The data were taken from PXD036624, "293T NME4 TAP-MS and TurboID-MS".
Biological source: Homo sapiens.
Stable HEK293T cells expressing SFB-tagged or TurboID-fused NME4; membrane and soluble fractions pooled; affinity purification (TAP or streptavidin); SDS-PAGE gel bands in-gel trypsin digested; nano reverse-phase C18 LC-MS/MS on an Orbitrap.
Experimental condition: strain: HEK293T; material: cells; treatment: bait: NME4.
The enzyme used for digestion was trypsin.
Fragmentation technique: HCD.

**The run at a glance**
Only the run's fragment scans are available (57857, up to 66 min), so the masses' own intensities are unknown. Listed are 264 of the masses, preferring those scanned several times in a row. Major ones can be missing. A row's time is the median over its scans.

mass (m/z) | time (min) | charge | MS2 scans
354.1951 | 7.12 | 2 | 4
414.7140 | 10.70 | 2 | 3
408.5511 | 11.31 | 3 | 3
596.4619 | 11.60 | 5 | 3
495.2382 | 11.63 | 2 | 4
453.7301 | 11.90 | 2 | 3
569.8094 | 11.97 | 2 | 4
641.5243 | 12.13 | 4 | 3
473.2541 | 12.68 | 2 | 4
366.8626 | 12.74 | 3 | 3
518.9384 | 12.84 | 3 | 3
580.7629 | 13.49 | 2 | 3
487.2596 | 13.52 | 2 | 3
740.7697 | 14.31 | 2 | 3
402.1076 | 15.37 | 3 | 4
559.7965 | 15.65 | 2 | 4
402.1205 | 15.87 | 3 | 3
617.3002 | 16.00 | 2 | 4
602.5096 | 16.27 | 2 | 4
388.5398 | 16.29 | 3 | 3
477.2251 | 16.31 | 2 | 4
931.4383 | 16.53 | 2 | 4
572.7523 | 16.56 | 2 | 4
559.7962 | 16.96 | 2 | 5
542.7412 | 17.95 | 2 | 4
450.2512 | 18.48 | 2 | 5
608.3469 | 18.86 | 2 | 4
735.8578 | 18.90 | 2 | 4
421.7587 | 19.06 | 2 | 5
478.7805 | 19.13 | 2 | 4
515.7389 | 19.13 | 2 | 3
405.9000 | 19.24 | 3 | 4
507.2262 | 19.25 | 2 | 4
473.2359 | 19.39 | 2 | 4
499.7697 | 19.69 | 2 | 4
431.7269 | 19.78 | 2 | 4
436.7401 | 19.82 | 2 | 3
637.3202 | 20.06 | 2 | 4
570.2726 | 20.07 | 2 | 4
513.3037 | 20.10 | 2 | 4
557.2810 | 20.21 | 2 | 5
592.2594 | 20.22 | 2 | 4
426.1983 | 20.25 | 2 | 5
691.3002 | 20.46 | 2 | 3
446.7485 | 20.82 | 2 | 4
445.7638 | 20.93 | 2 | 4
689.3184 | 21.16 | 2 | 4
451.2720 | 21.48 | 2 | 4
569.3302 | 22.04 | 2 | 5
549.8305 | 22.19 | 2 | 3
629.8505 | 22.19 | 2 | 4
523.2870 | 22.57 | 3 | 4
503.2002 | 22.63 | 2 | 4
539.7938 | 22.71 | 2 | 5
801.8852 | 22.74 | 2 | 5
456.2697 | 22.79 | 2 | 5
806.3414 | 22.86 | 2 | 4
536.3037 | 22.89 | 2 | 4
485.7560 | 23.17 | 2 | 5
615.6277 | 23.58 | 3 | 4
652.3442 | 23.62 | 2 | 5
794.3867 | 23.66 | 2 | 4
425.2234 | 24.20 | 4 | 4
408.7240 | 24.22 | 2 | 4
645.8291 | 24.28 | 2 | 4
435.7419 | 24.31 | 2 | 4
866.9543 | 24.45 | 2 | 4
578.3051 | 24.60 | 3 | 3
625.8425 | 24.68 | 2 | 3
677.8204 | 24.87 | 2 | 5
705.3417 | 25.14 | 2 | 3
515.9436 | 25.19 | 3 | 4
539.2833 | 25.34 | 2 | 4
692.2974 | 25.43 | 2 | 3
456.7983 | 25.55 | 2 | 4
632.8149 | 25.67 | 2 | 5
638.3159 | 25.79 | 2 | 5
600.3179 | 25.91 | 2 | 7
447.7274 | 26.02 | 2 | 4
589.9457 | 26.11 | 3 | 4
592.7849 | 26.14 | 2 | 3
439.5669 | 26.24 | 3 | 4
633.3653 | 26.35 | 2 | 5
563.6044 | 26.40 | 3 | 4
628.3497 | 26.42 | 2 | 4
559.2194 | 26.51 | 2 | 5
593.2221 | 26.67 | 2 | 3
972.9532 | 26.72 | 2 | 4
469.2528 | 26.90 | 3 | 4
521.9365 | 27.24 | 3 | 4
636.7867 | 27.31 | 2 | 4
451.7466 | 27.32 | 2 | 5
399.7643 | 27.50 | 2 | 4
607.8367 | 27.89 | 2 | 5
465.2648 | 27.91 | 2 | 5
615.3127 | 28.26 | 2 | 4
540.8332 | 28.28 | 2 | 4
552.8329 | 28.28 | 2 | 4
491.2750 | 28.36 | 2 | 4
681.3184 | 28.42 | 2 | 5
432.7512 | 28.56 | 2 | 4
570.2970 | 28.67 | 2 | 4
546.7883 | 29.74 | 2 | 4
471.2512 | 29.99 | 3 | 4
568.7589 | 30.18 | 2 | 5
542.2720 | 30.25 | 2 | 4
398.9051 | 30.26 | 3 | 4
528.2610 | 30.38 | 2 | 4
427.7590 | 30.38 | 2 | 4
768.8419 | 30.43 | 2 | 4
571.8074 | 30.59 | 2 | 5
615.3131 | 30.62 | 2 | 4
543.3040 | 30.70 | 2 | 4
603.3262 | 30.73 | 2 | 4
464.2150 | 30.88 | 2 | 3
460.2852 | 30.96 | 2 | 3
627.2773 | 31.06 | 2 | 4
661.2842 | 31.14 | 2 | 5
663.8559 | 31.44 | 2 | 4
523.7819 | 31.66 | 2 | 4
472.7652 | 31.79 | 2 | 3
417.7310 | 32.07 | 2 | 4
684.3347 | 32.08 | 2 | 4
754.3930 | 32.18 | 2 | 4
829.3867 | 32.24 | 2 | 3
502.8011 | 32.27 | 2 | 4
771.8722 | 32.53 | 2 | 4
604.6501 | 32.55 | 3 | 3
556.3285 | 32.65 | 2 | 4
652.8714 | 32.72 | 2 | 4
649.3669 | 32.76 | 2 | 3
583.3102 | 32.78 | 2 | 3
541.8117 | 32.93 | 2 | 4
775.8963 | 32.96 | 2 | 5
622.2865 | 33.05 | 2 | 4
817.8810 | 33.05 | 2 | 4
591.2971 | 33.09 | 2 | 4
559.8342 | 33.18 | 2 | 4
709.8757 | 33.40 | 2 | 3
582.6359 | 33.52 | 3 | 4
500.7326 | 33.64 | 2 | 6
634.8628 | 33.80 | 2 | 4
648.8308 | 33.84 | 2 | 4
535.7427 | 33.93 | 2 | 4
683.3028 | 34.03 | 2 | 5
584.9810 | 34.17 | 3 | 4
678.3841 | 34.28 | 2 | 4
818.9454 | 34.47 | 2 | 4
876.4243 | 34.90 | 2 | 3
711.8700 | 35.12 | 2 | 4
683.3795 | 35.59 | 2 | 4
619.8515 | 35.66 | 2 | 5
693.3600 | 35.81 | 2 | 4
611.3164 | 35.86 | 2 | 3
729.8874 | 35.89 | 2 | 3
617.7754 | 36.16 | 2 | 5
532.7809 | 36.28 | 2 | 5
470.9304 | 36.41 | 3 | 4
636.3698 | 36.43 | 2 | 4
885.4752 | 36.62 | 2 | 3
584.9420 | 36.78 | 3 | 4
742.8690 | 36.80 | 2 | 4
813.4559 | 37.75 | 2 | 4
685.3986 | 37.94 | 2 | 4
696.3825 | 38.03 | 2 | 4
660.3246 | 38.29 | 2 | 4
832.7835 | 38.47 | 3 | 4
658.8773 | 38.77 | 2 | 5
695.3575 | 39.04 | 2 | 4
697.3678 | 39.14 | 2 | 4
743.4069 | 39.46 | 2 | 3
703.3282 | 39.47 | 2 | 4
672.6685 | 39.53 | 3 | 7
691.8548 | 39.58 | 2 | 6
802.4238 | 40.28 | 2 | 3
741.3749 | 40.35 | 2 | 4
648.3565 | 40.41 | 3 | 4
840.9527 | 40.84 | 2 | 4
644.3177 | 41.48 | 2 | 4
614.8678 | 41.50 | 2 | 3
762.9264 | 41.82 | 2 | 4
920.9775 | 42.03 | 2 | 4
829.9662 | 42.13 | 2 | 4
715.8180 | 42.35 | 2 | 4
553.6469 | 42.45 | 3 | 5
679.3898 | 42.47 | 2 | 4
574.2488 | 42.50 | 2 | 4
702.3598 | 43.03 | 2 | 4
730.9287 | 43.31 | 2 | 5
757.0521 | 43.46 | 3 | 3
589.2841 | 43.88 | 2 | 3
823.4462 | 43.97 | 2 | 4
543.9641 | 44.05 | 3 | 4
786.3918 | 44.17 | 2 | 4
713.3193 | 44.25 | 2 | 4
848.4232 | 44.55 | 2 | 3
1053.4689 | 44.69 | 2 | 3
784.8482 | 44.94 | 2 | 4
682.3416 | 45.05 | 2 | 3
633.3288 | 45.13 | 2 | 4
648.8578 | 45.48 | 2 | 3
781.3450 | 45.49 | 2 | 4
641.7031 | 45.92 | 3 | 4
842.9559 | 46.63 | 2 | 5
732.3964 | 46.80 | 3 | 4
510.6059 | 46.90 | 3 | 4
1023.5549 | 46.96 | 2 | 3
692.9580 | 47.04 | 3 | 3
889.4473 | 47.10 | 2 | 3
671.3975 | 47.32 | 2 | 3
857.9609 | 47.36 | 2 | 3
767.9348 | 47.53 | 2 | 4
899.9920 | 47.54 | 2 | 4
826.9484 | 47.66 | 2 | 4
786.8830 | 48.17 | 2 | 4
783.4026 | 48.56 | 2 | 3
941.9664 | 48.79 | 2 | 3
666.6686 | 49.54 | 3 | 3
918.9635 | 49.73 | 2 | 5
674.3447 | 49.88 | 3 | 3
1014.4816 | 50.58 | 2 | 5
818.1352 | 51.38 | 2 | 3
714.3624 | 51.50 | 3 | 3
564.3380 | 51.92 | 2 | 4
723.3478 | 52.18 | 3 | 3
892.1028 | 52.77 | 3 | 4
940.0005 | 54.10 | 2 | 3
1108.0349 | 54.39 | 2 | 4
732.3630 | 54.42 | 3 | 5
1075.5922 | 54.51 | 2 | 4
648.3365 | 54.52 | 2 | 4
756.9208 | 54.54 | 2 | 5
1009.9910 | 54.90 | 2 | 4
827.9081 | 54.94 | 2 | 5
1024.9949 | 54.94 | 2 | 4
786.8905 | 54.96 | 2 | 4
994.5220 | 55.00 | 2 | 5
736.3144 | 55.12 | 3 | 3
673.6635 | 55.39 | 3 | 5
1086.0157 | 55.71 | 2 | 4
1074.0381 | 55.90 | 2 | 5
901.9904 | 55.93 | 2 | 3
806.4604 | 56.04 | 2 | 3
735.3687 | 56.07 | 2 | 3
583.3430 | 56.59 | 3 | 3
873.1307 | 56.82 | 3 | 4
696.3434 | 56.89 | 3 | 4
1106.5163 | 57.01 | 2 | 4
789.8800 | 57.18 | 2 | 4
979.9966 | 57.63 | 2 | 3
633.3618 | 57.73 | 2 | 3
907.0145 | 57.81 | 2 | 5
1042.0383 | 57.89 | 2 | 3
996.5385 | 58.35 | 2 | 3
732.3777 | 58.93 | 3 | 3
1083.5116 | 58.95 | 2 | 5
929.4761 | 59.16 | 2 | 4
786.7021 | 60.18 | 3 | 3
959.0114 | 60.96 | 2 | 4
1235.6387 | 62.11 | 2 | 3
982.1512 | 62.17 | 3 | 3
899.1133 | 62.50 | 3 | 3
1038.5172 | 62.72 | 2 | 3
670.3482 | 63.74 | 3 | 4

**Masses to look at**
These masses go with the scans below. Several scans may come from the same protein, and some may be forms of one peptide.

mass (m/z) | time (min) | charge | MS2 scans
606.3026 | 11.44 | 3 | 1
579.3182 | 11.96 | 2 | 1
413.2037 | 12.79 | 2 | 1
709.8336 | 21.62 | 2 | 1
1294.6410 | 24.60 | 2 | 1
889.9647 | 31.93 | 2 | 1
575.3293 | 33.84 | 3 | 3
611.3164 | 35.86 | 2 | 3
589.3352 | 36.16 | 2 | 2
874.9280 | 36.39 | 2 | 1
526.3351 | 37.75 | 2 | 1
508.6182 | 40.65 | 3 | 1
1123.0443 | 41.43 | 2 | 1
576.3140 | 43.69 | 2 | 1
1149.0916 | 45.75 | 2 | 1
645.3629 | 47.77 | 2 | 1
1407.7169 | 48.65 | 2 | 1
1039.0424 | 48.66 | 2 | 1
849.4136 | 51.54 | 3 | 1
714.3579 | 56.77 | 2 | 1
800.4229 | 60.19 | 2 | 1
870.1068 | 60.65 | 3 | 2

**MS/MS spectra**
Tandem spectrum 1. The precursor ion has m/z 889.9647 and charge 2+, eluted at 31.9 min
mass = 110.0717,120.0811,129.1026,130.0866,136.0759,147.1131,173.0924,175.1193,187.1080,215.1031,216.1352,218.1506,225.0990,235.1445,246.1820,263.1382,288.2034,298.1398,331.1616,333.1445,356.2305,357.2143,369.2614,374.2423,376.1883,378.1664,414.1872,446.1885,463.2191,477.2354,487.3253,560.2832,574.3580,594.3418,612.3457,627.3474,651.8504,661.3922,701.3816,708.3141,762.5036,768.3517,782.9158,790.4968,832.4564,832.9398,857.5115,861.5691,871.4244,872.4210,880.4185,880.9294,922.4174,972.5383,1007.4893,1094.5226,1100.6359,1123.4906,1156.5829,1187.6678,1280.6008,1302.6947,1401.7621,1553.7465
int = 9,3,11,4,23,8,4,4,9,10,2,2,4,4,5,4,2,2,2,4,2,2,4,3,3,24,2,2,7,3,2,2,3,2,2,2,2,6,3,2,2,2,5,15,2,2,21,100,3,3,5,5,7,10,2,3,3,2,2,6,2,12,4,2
Peak assignments:
147.1131 y1 +K
246.1820 y2 +V
374.2423 y3 +Q
487.3253 y4 +L
574.3580 y5 +S
661.3922 y6 +S
857.5115 y8 +PV
972.5383 y9 +D
1100.6359 y10 +K
1187.6678 y11 +S
594.3418 y11^2+
1302.6947 y12 +D
651.8504 y12^2+
1401.7621 y13 +V
701.3816 y13^2+
782.9158 y14^2+ +Y
832.4564 y15^2+ +V
215.1031 b2 +DV
378.1664 b3 +Y
477.2354 b4 +V
922.4174 b8
129.1026 y1-H2O
130.0866 y1-NH3
356.2305 y3-H2O
357.2143 y3-NH3
187.1080 a2
216.1352 internal-SK
235.1445 internal-VY-CO
263.1382 internal-VY
331.1616 internal-DSK
446.1885 internal-DSKD
136.0759 imm(Y)
Interpretation: DVYVDSKDPVSSLQVK
Confidence: secure, 99%
Could also be: none found

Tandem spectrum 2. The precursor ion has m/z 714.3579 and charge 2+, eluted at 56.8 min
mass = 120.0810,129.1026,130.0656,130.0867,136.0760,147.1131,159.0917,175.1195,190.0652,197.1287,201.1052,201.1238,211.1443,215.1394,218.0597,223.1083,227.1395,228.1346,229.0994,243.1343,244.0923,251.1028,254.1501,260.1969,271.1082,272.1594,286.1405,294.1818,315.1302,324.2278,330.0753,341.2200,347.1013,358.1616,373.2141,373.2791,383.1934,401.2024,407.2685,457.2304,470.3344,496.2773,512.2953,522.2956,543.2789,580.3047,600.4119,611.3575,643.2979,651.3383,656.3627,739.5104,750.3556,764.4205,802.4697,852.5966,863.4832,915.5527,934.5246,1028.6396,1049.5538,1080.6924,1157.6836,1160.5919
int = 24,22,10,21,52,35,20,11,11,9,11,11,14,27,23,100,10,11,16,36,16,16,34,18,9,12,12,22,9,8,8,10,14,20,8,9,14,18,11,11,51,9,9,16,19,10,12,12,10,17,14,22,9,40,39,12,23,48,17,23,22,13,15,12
Peak assignments:
147.1131 y1 +K
294.1818 y2 +F
407.2685 y3 +I
522.2956 y4 +D
651.3383 y5 +E
764.4205 y6 +L
863.4832 y7 +V
934.5246 y8 +A
1049.5538 y9 +D
251.1028 b2 +SY
129.1026 y1-H2O
130.0867 y1-NH3
1160.5919 y10-NH3
580.3047 y10-H2O^2+
223.1083 a2
286.1405 internal-DAV
315.1302 internal-QDA
358.1616 internal-LED
457.2304 internal-VLED
120.0810 imm(F)
136.0760 imm(Y)
Interpretation: SYQDAVLEDIFK
Confidence: secure, 99%
Could also be: none found
Looks chimeric with: GTIEILSDVQLIK (2+, m/z 714.92): y2 260.1969, b3 272.1594, y3 373.2791, b4 401.2024, y5 600.4119, y7 802.4697, y8 915.5527, y9 1028.6396, y10 1157.6836

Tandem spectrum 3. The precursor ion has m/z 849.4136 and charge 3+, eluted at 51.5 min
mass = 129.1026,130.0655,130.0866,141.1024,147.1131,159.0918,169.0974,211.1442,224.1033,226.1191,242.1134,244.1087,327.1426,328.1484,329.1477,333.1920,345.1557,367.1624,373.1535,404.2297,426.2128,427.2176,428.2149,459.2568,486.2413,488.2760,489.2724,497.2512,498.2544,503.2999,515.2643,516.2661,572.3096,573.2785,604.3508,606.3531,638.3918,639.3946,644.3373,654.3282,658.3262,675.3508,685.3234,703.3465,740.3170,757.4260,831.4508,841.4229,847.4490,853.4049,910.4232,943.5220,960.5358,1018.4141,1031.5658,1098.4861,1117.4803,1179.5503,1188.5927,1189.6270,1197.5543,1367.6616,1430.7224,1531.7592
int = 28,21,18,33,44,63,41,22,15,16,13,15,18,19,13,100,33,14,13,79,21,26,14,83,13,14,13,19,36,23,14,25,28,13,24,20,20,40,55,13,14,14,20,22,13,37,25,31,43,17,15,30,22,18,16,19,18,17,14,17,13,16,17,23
Peak assignments:
147.1131 y1 +K
459.2568 y4 +PQS
644.3373 y6 +GQ
757.4260 y7 +L
943.5220 y9 +SV
1018.4141 b10
1117.4803 b11 +V
129.1026 y1-H2O
130.0866 y1-NH3
Interpretation: AEAMQEASEAVPSGMLSVLGQPQSK isolated at M+1
Confidence: probable, 90%
Could also be: none found

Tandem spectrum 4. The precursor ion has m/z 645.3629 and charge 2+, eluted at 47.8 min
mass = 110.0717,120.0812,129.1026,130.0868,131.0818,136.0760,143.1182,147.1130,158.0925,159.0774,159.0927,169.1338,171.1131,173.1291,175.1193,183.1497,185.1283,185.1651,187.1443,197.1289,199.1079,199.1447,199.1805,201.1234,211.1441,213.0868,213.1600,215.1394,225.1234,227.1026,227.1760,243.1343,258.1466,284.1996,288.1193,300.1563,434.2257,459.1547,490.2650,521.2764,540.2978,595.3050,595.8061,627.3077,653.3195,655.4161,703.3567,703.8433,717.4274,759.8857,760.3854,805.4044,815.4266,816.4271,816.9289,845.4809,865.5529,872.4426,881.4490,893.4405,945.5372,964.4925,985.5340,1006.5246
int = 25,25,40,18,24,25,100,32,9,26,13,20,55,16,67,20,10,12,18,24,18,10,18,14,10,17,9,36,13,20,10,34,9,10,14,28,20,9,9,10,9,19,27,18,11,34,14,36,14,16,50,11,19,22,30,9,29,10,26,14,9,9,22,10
Peak assignments:
147.1130 y1 +K
521.2764 y4 +WST
893.4405 y8
1006.5246 y9 +L
171.1131 b2 +GL
284.1996 b3 +I
129.1026 y1-H2O
130.0868 y1-NH3
143.1182 a2
159.0927 imm(W)
Interpretation: GLILSDAVWSTK
Confidence: favoured, 65%
Could also be: none found

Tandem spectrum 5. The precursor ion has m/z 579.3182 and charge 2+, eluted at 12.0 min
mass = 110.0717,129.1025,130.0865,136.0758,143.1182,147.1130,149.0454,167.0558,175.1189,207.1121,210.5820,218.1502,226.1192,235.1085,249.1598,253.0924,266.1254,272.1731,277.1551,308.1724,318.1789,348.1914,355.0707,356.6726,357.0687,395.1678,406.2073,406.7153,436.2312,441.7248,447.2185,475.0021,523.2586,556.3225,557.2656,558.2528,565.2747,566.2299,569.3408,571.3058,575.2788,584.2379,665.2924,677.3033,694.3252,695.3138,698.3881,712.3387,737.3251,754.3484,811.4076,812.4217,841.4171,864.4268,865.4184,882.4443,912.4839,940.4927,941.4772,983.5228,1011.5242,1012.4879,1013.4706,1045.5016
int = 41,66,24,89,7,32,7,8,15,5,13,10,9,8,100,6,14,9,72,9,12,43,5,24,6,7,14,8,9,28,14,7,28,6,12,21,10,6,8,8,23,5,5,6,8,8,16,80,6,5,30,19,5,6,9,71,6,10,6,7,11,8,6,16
Peak assignments:
147.1130 y1 +K
218.1502 y2 +A
569.3408 b5
698.3881 b6 +E
812.4217 b7 +N
406.7153 b7^2+
940.4927 b8 +Q
1011.5242 b9 +A
129.1025 y1-H2O
130.0865 y1-NH3
912.4839 y8-H2O
983.5228 a9
Interpretation: ARLEVENQAK
Confidence: probable, 90%
Could also be: none found
Looks chimeric with: LYAVHQEGNK (2+, m/z 579.80): b2 277.1551, y3 318.1789, b3 348.1914, y4 447.2185, y5 575.2788, y6 712.3387, y7 811.4076, b7 841.4171, y8 882.4443, b9 1012.4879, y9 1045.5016

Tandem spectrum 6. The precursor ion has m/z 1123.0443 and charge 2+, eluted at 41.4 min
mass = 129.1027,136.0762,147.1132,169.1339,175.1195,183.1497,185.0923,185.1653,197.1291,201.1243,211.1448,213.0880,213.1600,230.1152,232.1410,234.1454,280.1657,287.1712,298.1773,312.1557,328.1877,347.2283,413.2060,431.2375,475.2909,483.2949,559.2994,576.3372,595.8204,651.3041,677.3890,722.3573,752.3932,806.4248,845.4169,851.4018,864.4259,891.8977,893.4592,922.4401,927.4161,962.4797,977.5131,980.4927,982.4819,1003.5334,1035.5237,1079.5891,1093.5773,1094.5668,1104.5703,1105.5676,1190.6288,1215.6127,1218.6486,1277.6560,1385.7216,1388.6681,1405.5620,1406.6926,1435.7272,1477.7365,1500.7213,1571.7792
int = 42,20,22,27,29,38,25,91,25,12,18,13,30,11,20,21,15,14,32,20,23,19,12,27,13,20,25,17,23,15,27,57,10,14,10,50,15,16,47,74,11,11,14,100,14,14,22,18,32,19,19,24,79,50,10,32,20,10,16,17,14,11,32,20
Peak assignments:
175.1195 y1 +R
1003.5334 y9
1215.6127 y11 +PD
1385.7216 y13 +GI
1571.7792 y15 +AN[Deamidated]
962.4797 y18-H2O^2+
891.8977 b17-NH3^2+
927.4161 b18-NH3^2+
136.0762 imm(Y)
Interpretation: MTAQELAN[Deamidated]GIPDSGHLYASIR
Confidence: favoured, 65%
Could also be: none found

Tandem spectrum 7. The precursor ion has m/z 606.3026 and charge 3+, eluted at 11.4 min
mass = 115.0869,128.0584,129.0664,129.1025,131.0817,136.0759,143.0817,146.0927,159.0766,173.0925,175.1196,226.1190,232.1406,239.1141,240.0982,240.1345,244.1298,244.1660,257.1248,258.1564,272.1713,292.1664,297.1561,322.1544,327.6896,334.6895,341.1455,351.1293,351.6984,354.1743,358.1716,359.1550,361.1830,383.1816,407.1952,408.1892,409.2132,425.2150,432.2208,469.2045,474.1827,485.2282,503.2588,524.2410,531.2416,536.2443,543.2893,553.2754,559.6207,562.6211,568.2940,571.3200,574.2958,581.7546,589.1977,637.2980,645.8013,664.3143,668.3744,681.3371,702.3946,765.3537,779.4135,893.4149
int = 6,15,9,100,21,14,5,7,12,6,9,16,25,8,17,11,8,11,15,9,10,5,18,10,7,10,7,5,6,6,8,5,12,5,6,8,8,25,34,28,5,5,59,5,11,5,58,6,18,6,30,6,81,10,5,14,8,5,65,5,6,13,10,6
Peak assignments:
244.1660 y2 +PK
571.3200 y5 +AQQ
668.3744 y6 +P
334.6895 y6^2+
341.1455 b3 +DPQ
469.2045 b4 +Q
637.2980 b6 +PA
765.3537 b7 +Q
893.4149 b8 +Q
129.1025 y1-H2O
Interpretation: DPQQPAQQQQPAQQPK
Confidence: secure, 99%
Could also be: none found

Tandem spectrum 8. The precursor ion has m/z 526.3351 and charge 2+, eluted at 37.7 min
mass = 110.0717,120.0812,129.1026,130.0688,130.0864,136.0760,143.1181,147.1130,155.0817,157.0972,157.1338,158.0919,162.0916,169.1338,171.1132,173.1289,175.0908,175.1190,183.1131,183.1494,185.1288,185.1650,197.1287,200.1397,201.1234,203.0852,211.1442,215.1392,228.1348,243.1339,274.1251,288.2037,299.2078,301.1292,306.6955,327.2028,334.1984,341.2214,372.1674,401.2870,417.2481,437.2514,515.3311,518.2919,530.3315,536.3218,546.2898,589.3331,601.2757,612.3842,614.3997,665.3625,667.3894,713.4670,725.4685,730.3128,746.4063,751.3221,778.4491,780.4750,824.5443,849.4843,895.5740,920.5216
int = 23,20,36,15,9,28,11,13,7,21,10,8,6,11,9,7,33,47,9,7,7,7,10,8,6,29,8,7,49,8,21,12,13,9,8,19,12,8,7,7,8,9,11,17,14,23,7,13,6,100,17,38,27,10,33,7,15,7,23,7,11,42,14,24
Peak assignments:
175.1190 y1 +R
515.3311 y4 +VLQ
612.3842 y5 +P
306.6955 y5^2+
725.4685 y6 +I
824.5443 y7 +V
895.5740 y8 +A
157.0972 b2 +GV
228.1348 b3 +A
327.2028 b4 +V
158.0919 y1-NH3
129.1026 a2
200.1397 a3
299.2078 a4
341.2214 internal-VLQ
Interpretation: GVAVIPVLQR
Confidence: secure, 99%
Could also be: none found

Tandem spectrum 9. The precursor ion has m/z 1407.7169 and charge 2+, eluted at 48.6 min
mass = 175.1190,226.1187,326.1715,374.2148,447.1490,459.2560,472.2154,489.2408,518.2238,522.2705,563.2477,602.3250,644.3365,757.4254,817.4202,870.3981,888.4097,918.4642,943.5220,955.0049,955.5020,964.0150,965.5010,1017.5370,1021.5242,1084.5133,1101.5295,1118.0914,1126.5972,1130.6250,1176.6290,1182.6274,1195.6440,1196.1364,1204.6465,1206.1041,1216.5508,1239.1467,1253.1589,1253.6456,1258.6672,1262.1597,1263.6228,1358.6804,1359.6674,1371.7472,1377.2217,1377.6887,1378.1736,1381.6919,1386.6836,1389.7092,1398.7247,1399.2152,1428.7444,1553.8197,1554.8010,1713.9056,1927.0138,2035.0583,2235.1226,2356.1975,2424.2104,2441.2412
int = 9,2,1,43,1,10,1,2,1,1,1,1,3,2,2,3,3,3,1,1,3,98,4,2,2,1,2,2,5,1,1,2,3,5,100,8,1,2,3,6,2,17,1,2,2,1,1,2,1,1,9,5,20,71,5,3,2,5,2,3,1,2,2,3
Peak assignments:
459.2560 y4
644.3365 y6 +GQ
757.4254 y7 +L
943.5220 y9 +SV
1428.7444 y14
1216.5508 b11
1386.6836 b13 +AV
2356.1975 b23
1358.6804 a13
1398.7247 parent-H2O^2+
1399.2152 parent-NH3^2+
Interpretation: IRAEAMQEASEAVPSGMLSVLGQPQSK
Confidence: uncertain, 60%
Could also be: none found

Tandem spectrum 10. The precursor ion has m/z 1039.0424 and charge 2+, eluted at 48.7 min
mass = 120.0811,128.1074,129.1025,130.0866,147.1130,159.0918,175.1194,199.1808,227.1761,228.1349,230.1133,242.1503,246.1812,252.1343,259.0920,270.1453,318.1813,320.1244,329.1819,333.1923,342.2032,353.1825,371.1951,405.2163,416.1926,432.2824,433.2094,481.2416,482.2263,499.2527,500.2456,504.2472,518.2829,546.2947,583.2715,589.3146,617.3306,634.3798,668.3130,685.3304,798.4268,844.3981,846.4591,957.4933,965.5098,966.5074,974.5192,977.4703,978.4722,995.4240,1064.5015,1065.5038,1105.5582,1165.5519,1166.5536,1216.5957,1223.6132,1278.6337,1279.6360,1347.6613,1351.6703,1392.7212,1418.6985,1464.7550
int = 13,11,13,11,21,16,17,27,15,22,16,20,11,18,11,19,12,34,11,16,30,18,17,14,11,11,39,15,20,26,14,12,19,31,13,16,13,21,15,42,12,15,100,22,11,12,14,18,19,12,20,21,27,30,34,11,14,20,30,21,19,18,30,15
Peak assignments:
147.1130 y1 +K
246.1812 y2 +V
432.2824 y4 +SV
634.3798 y6 +TT
846.4591 y8 +PD
974.5192 y9 +Q
1105.5582 y10 +M
1347.6613 y12 +NQ
1418.6985 y13 +A
227.1761 b2 +LI
342.2032 b3 +D
546.2947 b5 +FG
129.1025 y1-H2O
130.0866 y1-NH3
957.4933 y9-NH3
1216.5957 y11-NH3
199.1808 a2
242.1503 internal-GIA
318.1813 internal-FGI
320.1244 internal-DFG
433.2094 internal-IDFG
120.0811 imm(F)
Interpretation: LIDFGIANQMQPDTTSVVK
Confidence: secure, 99%
Could also be: none found

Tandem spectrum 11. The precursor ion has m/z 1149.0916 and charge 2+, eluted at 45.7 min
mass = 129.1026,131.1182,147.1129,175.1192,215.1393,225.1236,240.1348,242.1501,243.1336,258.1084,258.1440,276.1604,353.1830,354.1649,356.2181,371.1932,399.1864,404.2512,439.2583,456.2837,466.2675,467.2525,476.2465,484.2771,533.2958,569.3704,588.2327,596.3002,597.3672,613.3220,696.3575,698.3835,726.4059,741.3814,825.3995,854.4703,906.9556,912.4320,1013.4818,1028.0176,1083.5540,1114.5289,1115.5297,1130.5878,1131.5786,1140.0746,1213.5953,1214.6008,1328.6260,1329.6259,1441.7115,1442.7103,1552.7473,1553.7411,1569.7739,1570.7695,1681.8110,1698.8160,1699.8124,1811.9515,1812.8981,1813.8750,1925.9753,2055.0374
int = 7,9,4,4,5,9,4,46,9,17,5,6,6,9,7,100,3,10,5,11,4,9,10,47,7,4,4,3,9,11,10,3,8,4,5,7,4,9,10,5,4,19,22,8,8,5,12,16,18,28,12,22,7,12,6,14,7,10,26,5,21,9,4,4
Peak assignments: no assignments
Interpretation: unidentified
Part of the spectrum fits: IQEIIEQLDVTTSEYEKEK (2+, m/z 1148.09): y1 147.1129, b2 242.1501, b3 371.1932, y3 404.2512, b4 484.2771, y4 533.2958, y5 696.3575, b6 726.4059, y6 825.3995, y7 912.4320, y8 1013.4818, y9 1114.5289, y10 1213.5953, y11 1328.6260, y12 1441.7115, y13 1569.7739, y14 1698.8160

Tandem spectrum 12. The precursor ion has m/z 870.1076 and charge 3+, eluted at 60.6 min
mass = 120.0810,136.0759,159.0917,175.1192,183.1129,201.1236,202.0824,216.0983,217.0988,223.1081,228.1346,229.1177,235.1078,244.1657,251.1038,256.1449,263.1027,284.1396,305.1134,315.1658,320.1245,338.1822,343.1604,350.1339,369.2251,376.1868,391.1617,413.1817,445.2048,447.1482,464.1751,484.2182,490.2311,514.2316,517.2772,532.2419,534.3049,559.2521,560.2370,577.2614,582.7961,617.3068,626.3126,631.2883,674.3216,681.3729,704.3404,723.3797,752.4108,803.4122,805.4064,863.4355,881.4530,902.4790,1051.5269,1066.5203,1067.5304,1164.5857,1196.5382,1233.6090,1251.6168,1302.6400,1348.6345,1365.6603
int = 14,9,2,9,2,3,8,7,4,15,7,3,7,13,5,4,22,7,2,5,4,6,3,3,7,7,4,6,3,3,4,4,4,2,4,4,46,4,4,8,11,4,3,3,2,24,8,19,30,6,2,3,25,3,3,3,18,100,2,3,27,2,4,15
Peak assignments:
175.1192 y1 +R
369.2251 y3 +PP
723.3797 y6 +PQE
1066.5203 y9 +DLD
1302.6400 y11 +HV
251.1038 b2 +SY
320.1245 b3-H2O
391.1617 b4-H2O
490.2311 b5-H2O
223.1081 a2
136.0759 imm(Y)
Interpretation: SYSAVDVLQTLEHVDLDPQEPPR
Confidence: probable, 90%
Could also be: none found

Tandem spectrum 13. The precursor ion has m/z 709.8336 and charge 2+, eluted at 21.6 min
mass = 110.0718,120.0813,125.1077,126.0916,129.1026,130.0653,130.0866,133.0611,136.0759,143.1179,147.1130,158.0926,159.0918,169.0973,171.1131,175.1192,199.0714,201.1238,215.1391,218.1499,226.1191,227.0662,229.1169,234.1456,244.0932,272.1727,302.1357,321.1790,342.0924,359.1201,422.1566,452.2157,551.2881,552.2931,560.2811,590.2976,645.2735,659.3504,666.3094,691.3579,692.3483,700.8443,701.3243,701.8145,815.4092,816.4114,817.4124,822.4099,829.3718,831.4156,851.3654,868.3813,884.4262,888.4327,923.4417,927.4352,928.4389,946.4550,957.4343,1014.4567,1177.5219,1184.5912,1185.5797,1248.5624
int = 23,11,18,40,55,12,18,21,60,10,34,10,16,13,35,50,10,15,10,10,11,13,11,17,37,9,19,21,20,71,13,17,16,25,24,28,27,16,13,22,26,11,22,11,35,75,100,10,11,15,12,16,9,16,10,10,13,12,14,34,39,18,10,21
Peak assignments: no assignments
Interpretation: unassigned

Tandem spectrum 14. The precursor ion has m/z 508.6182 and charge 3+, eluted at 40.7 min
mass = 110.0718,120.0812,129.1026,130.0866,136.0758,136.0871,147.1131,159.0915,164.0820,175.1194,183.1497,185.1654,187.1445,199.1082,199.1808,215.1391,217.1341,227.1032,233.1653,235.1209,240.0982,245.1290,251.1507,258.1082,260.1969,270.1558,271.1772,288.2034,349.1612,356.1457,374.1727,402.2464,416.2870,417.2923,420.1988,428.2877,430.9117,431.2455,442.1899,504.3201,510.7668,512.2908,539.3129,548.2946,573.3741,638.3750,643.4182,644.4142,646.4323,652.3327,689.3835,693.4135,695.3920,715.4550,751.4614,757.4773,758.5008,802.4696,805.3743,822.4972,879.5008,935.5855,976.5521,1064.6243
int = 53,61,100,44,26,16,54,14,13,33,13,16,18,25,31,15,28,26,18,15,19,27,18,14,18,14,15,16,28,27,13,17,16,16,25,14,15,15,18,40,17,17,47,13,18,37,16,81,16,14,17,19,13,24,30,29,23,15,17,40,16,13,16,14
Peak assignments:
147.1131 y1 +K
260.1969 y2 +L
504.3201 y4 +PF
879.5008 y7 +FEV
976.5521 y8 +P
164.0820 b1 +[Delta:H(2)C(2)]-H
235.1209 b2 +A
349.1612 b3 +N
420.1988 b4 +A
548.2946 b5 +K
510.7668 b9^2+
129.1026 y1-H2O
130.0866 y1-NH3
431.2455 y7-H2O^2+
136.0871 a1
374.1727 internal-PFE
110.0718 imm(H)
120.0812 imm(F)
Interpretation: [Delta:H(2)C(2)]-HANAKPFEVPFLK
Confidence: probable, 85%
Could also be: none found

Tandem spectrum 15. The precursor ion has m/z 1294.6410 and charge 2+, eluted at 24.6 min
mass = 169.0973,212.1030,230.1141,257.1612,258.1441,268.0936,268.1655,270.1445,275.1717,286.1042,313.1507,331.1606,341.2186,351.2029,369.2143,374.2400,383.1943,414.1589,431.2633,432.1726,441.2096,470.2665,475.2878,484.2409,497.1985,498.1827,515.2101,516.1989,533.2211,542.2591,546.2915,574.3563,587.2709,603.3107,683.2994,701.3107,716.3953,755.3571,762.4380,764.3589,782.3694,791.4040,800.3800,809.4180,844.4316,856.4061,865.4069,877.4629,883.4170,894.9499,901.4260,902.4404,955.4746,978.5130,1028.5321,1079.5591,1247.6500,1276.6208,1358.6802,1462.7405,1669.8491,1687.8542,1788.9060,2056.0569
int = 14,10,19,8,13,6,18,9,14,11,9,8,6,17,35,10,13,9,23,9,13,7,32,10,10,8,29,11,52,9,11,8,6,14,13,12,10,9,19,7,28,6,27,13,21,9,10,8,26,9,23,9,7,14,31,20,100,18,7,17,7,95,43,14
Peak assignments:
275.1717 y2 +QK
374.2400 y3 +V
475.2878 y4 +T
574.3563 y5 +V
762.4380 y7 +ST
877.4629 y8 +D
978.5130 y9 +T
1079.5591 y10 +T
1247.6500 y12 +PA
1462.7405 y14 +SQ
1687.8542 y16 +PQ
844.4316 y16^2+
1788.9060 y17 +T
894.9499 y17^2+
2056.0569 y20 +PAV
1028.5321 y20^2+
432.1726 b4
533.2211 b5 +T
701.3107 b7 +PA
800.3800 b8 +V
901.4260 b9 +T
257.1612 y2-H2O
258.1441 y2-NH3
1358.6802 y13-NH3
1669.8491 y16-H2O
286.1042 b3-H2O
414.1589 b4-H2O
515.2101 b5-H2O
516.1989 b5-NH3
683.2994 b7-H2O
782.3694 b8-H2O
883.4170 b9-H2O
169.0973 internal-PA
212.1030 internal-TQ-H2O
230.1141 internal-TQ
268.1655 internal-PAV
270.1445 internal-TPA
313.1507 internal-PQS
331.1606 internal-TQT
369.2143 internal-TPAV
441.2096 internal-PQSQ
Interpretation: DSTQTPAVTPQSQPATTDSTVTVQK
Confidence: secure, 99%
Could also be: none found

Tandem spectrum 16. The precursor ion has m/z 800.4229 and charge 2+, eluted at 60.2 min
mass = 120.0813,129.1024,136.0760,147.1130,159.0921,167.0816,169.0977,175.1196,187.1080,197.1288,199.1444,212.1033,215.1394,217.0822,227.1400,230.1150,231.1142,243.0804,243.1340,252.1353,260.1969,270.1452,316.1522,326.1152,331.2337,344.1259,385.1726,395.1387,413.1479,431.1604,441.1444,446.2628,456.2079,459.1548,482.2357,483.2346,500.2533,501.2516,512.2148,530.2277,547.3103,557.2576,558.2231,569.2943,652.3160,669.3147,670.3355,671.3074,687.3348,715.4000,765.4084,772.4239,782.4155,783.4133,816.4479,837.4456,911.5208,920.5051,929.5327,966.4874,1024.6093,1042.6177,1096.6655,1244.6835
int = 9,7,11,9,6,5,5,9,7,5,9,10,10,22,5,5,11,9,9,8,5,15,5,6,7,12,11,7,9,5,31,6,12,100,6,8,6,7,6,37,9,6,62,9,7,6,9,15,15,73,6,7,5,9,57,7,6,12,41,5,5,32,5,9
Peak assignments:
147.1130 y1 +K
260.1969 y2 +L
331.2337 y3 +A
446.2628 y4 +D
547.3103 y5 +T
715.4000 y7 +PA
816.4479 y8 +T
929.5327 y9 +L
1042.6177 y10 +L
243.0804 b2 +[Gln->pyro-Glu]-QM
344.1259 b3 +T
459.1548 b4 +D
558.2231 b5 +V
671.3074 b6 +L
129.1024 y1-H2O
911.5208 y9-H2O
1024.6093 y10-H2O
326.1152 b3-H2O
441.1444 b4-H2O
431.1604 a4
530.2277 a5
169.0977 internal-PA
197.1288 internal-LT-H2O
215.1394 internal-LT
217.0822 internal-TD
252.1353 internal-TPA-H2O
270.1452 internal-TPA
316.1522 internal-TDV
385.1726 internal-PATD
456.2079 internal-PATDA
569.2943 internal-PATDAL
Interpretation: [Gln->pyro-Glu]-QMTDVLLTPATDALK
Confidence: secure, 99%
Could also be: none found

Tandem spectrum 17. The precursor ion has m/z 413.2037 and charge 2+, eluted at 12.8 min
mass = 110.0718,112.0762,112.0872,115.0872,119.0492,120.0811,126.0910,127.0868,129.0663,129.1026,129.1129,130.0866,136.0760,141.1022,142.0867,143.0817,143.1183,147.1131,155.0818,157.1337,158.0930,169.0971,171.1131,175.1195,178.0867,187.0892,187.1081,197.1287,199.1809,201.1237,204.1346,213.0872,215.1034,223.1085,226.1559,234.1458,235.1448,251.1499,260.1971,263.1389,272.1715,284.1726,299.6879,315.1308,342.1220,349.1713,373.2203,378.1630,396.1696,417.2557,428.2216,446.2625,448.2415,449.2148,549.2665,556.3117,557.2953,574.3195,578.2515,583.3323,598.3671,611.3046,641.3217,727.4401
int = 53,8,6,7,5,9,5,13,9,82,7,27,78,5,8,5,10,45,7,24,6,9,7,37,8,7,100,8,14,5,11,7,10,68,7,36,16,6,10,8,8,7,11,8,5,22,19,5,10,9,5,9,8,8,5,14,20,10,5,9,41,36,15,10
Compared with scan 1, the neutral mass is about 953.52 Da lighter. The peaks in common include scan 1's b2, b3 and y1. Shifted by that mass: scan 1's y11 to 234.1458 (y2 here), y12 to 349.1713 (y3 here), y13 to 448.2415 (y4 here).
Peak assignments:
147.1131 y1 +K
234.1458 y2 +S
349.1713 y3 +D
448.2415 y4 +V
611.3046 y5 +Y
215.1034 b2 +DV
378.1630 b3 +Y
129.1026 y1-H2O
130.0866 y1-NH3
187.1081 a2
136.0760 imm(Y)
Interpretation: DVYVDSK
Confidence: secure, 98%
Could also be: none found

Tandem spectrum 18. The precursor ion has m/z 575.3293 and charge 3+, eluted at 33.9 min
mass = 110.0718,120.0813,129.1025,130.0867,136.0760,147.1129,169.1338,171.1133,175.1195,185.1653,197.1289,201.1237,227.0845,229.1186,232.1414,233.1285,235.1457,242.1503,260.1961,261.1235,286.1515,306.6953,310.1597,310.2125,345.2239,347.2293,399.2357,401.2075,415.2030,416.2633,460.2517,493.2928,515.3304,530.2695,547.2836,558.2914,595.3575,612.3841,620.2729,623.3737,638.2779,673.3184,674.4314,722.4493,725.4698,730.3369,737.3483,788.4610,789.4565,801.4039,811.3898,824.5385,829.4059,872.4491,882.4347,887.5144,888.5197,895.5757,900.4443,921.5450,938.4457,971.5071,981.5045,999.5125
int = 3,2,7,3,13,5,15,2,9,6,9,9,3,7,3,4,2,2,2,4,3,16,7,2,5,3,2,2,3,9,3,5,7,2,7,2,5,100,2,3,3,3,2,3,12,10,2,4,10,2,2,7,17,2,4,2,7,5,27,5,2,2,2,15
Against scan 8, this peptide measures about 672.31 Da heavier. Shared peaks include scan 8's y1, y4, y5, y5^2+, y6, y7 and y8. Moved by the same mass: that scan's b2 to 829.4059 (b8 here), b3 to 900.4443 (b9 here), b4 to 999.5125 (b10 here).
Peak assignments:
175.1195 y1 +R
416.2633 y3 +LQ
515.3304 y4 +V
612.3841 y5 +P
306.6953 y5^2+
725.4698 y6 +I
824.5385 y7 +V
895.5757 y8 +A
558.2914 b5
673.3184 b6 +D
730.3369 b7 +G
829.4059 b8 +V
415.2030 b8^2+
900.4443 b9 +A
999.5125 b10 +V
286.1515 y2-NH3
399.2357 y3-NH3
595.3575 y5-NH3
811.3898 b8-H2O
882.4347 b9-H2O
981.5045 b10-H2O
872.4491 a9
169.1338 internal-PV-CO
171.1133 internal-VA
197.1289 internal-PV
242.1503 internal-LQ
310.2125 internal-VIP
Interpretation: KEQTADGVAVIPVLQR
Confidence: secure, 99%
Could also be: none found
Looks chimeric with: VEAQVYILSK (2+, m/z 575.33): y1 147.1129, b2 229.1186, y3 347.2293, y5 623.3737, y6 722.4493, y8 921.5450

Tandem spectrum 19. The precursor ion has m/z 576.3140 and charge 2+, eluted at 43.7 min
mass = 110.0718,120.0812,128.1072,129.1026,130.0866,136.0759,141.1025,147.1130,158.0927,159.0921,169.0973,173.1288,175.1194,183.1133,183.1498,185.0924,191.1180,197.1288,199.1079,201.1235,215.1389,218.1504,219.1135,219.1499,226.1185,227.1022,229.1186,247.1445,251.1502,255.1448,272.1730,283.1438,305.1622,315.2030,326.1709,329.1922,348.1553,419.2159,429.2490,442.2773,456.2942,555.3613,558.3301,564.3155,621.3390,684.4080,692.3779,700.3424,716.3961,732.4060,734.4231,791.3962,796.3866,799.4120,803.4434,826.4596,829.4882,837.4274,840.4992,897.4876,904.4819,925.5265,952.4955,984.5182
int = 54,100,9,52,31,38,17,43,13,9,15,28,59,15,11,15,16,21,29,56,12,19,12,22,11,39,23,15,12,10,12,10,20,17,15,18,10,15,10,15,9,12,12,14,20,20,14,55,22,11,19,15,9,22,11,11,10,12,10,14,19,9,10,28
Peak assignments:
147.1130 y1 +K
218.1504 y2 +A
315.2030 y3 +P
429.2490 y4 +N
826.4596 y7 +FHL
925.5265 y8 +V
227.1022 b2 +PE
326.1709 b3 +V
837.4274 b7
419.2159 b7^2+
129.1026 y1-H2O
130.0866 y1-NH3
201.1235 y2-NH3
199.1079 a2
110.0718 imm(H)
120.0812 imm(F)
Interpretation: PEVFHLNPAK
Confidence: secure, 99%
Could also be: none found

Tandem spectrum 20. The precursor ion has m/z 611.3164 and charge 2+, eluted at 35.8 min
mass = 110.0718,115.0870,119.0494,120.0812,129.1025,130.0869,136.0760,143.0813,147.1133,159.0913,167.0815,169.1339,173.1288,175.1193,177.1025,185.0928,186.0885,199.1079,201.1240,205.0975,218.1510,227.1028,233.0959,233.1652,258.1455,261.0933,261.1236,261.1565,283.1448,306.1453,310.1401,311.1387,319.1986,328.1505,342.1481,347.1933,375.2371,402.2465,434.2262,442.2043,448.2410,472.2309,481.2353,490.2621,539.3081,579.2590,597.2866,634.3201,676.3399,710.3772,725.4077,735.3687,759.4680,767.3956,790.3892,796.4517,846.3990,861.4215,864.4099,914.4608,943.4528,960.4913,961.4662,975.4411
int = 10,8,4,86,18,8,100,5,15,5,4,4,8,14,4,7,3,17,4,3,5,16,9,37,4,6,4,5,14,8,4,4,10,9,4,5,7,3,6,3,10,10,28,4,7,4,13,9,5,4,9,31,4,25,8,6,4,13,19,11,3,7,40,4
Peak assignments:
147.1133 y1 +K
347.1933 y3 +AE
448.2410 y4 +T
634.3201 y5 +W
735.3687 y6 +T
864.4099 y7 +E
961.4662 y8 +P
481.2353 y8^2+
129.1025 y1-H2O
130.0869 y1-NH3
258.1455 y2-H2O
846.3990 y7-H2O
943.4528 y8-H2O
472.2309 y8-H2O^2+
233.1652 a2
199.1079 internal-PE-CO
227.1028 internal-PE
310.1401 internal-PET-H2O
328.1505 internal-PET
120.0812 imm(F)
159.0913 imm(W)
Interpretation: LFPETWTAEK
Confidence: probable, 90%
Could also be: none found
Looks chimeric with: AAYFGIYDTAK (2+, m/z 610.30): b2 143.0813, y2 218.1510, b3 306.1453, y3 319.1986, y4 434.2262, y5 597.2866, y6 710.3772, y7 767.3956, y8 914.4608

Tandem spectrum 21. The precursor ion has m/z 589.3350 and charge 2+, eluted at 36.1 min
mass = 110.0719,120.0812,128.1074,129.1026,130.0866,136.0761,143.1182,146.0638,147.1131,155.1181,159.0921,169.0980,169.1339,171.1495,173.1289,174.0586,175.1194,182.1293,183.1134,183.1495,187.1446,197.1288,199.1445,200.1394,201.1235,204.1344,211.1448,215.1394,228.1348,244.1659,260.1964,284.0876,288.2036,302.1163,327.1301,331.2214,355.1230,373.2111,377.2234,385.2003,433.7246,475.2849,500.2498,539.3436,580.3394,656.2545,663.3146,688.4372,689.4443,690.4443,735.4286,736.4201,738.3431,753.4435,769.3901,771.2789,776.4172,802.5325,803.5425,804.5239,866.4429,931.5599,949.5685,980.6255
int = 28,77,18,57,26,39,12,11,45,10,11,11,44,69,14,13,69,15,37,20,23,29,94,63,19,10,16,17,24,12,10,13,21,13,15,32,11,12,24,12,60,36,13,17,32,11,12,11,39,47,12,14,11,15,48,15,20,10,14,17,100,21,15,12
Peak assignments:
147.1131 y1 +K
204.1344 y2 +G
769.3901 y7
385.2003 y7^2+
866.4429 y8 +P
433.7246 y8^2+
199.1445 b2 +VV
129.1026 y1-H2O
130.0866 y1-NH3
171.1495 a2
500.2498 internal-PPSFA
663.3146 internal-PPSFAY
120.0812 imm(F)
136.0761 imm(Y)
Interpretation: VVIPPSFAYGK
Confidence: secure, 99%
Could also be: none found

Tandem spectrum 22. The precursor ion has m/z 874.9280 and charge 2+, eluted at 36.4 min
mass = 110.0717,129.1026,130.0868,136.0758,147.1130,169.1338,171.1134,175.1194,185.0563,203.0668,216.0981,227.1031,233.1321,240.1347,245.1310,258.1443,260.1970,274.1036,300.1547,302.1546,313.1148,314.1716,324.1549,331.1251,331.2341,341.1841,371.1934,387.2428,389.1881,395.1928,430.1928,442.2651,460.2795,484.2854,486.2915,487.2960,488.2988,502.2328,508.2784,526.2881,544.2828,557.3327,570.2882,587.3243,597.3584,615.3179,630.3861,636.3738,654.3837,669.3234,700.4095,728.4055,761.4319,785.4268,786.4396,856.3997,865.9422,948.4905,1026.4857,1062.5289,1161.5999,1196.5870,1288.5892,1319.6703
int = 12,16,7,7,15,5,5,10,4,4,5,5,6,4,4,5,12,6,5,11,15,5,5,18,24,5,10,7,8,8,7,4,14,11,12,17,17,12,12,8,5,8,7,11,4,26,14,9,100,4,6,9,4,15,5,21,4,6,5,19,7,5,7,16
Peak assignments:
147.1130 y1 +K
260.1970 y2 +I
331.2341 y3 +A
460.2795 y4 +E
557.3327 y5 +P
654.3837 y6 +P
785.4268 y7 +M
948.4905 y8 +Y
1062.5289 y9 +N
1161.5999 y10 +V
1319.6703 y12 +GT
203.0668 b2 +DS
331.1251 b3 +Q
430.1928 b4 +V
129.1026 y1-H2O
130.0868 y1-NH3
442.2651 y4-H2O
636.3738 y6-H2O
185.0563 b2-H2O
313.1148 b3-H2O
669.3234 b7-H2O
216.0981 internal-SQ
227.1031 internal-PE
240.1347 internal-VGT-H2O
258.1443 internal-VGT
314.1716 internal-EAI
324.1549 internal-PPE
395.1928 internal-PPEA
508.2784 internal-PPEAI
136.0758 imm(Y)
Interpretation: DSQVGTVNYMPPEAIK
Confidence: secure, 99%
Could also be: none found

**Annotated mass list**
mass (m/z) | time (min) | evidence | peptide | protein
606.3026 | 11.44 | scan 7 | DPQQPAQQQQPAQQPK | CCNK
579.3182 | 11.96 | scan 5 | ARLEVENQAK | COG5
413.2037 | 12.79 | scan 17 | DVYVDSK | NDUFAF4
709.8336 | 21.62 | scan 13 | not assigned | -
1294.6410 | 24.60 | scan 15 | DSTQTPAVTPQSQPATTDSTVTVQK | CPT2
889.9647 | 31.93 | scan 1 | DVYVDSKDPVSSLQVK | NDUFAF4
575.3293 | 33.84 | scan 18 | KEQTADGVAVIPVLQR | NUDT5
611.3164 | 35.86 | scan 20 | LFPETWTAEK | NDUFAF4
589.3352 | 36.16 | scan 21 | VVIPPSFAYGK | FKBP7
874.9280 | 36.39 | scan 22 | DSQVGTVNYMPPEAIK | TTK
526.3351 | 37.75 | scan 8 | GVAVIPVLQR | NUDT5
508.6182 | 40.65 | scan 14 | [Delta:H(2)C(2)]-HANAKPFEVPFLK | NUDT5
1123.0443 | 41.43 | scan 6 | MTAQELAN[Deamidated]GIPDSGHLYASIR (uncertain) | PITRM1, if the peptide is right
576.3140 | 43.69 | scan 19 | PEVFHLNPAK | CPT2
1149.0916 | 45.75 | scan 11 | not assigned | -
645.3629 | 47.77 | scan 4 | GLILSDAVWSTK (uncertain) | PIKFYVE, if the peptide is right
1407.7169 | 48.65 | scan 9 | IRAEAMQEASEAVPSGMLSVLGQPQSK (uncertain) | MCAT, if the peptide is right
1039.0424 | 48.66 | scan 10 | LIDFGIANQMQPDTTSVVK | TTK
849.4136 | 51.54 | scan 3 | AEAMQEASEAVPSGMLSVLGQPQSK isolated at M+1 | MCAT
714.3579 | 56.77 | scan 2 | SYQDAVLEDIFK | FKBP7
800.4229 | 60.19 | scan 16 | [Gln->pyro-Glu]-QMTDVLLTPATDALK | NUP93
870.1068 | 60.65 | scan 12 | SYSAVDVLQTLEHVDLDPQEPPR | MCAT

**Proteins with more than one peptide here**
- Scans 1, 17 and 20: 3 peptides of NADH dehydrogenase [ubiquinone] 1 alpha subcomplex assembly factor 4 (NDUFAF4, Q9P032). These scans cover residues 67-82 and 128-137 of its 175 residues.
- Scans 2 and 21: 2 peptides of Peptidyl-prolyl cis-trans isomerase FKBP7 (FKBP7, Q9Y680). These scans cover residues 111-121 and 188-199 of its 222 residues.
- Scans 3 and 12: 2 peptides of Malonyl-CoA-acyl carrier protein transacylase, mitochondrial (MCAT, Q8IVS2). These scans cover residues 179-203 and 368-390 of its 390 residues. Scan 9 may belong here too.
- Scans 8, 14 and 18: 3 peptides of ADP-sugar pyrophosphatase (NUDT5, Q9UKK9). These scans cover residues 55-70 and 206-218 of its 219 residues.
- Scans 10 and 22: 2 peptides of Dual specificity protein kinase TTK (TTK, P33981). These scans cover residues 662-696 of its 857 residues.
- Scans 15 and 19: 2 peptides of Carnitine O-palmitoyltransferase 2, mitochondrial (CPT2, P23786). These scans cover residues 173-182 and 390-414 of its 658 residues.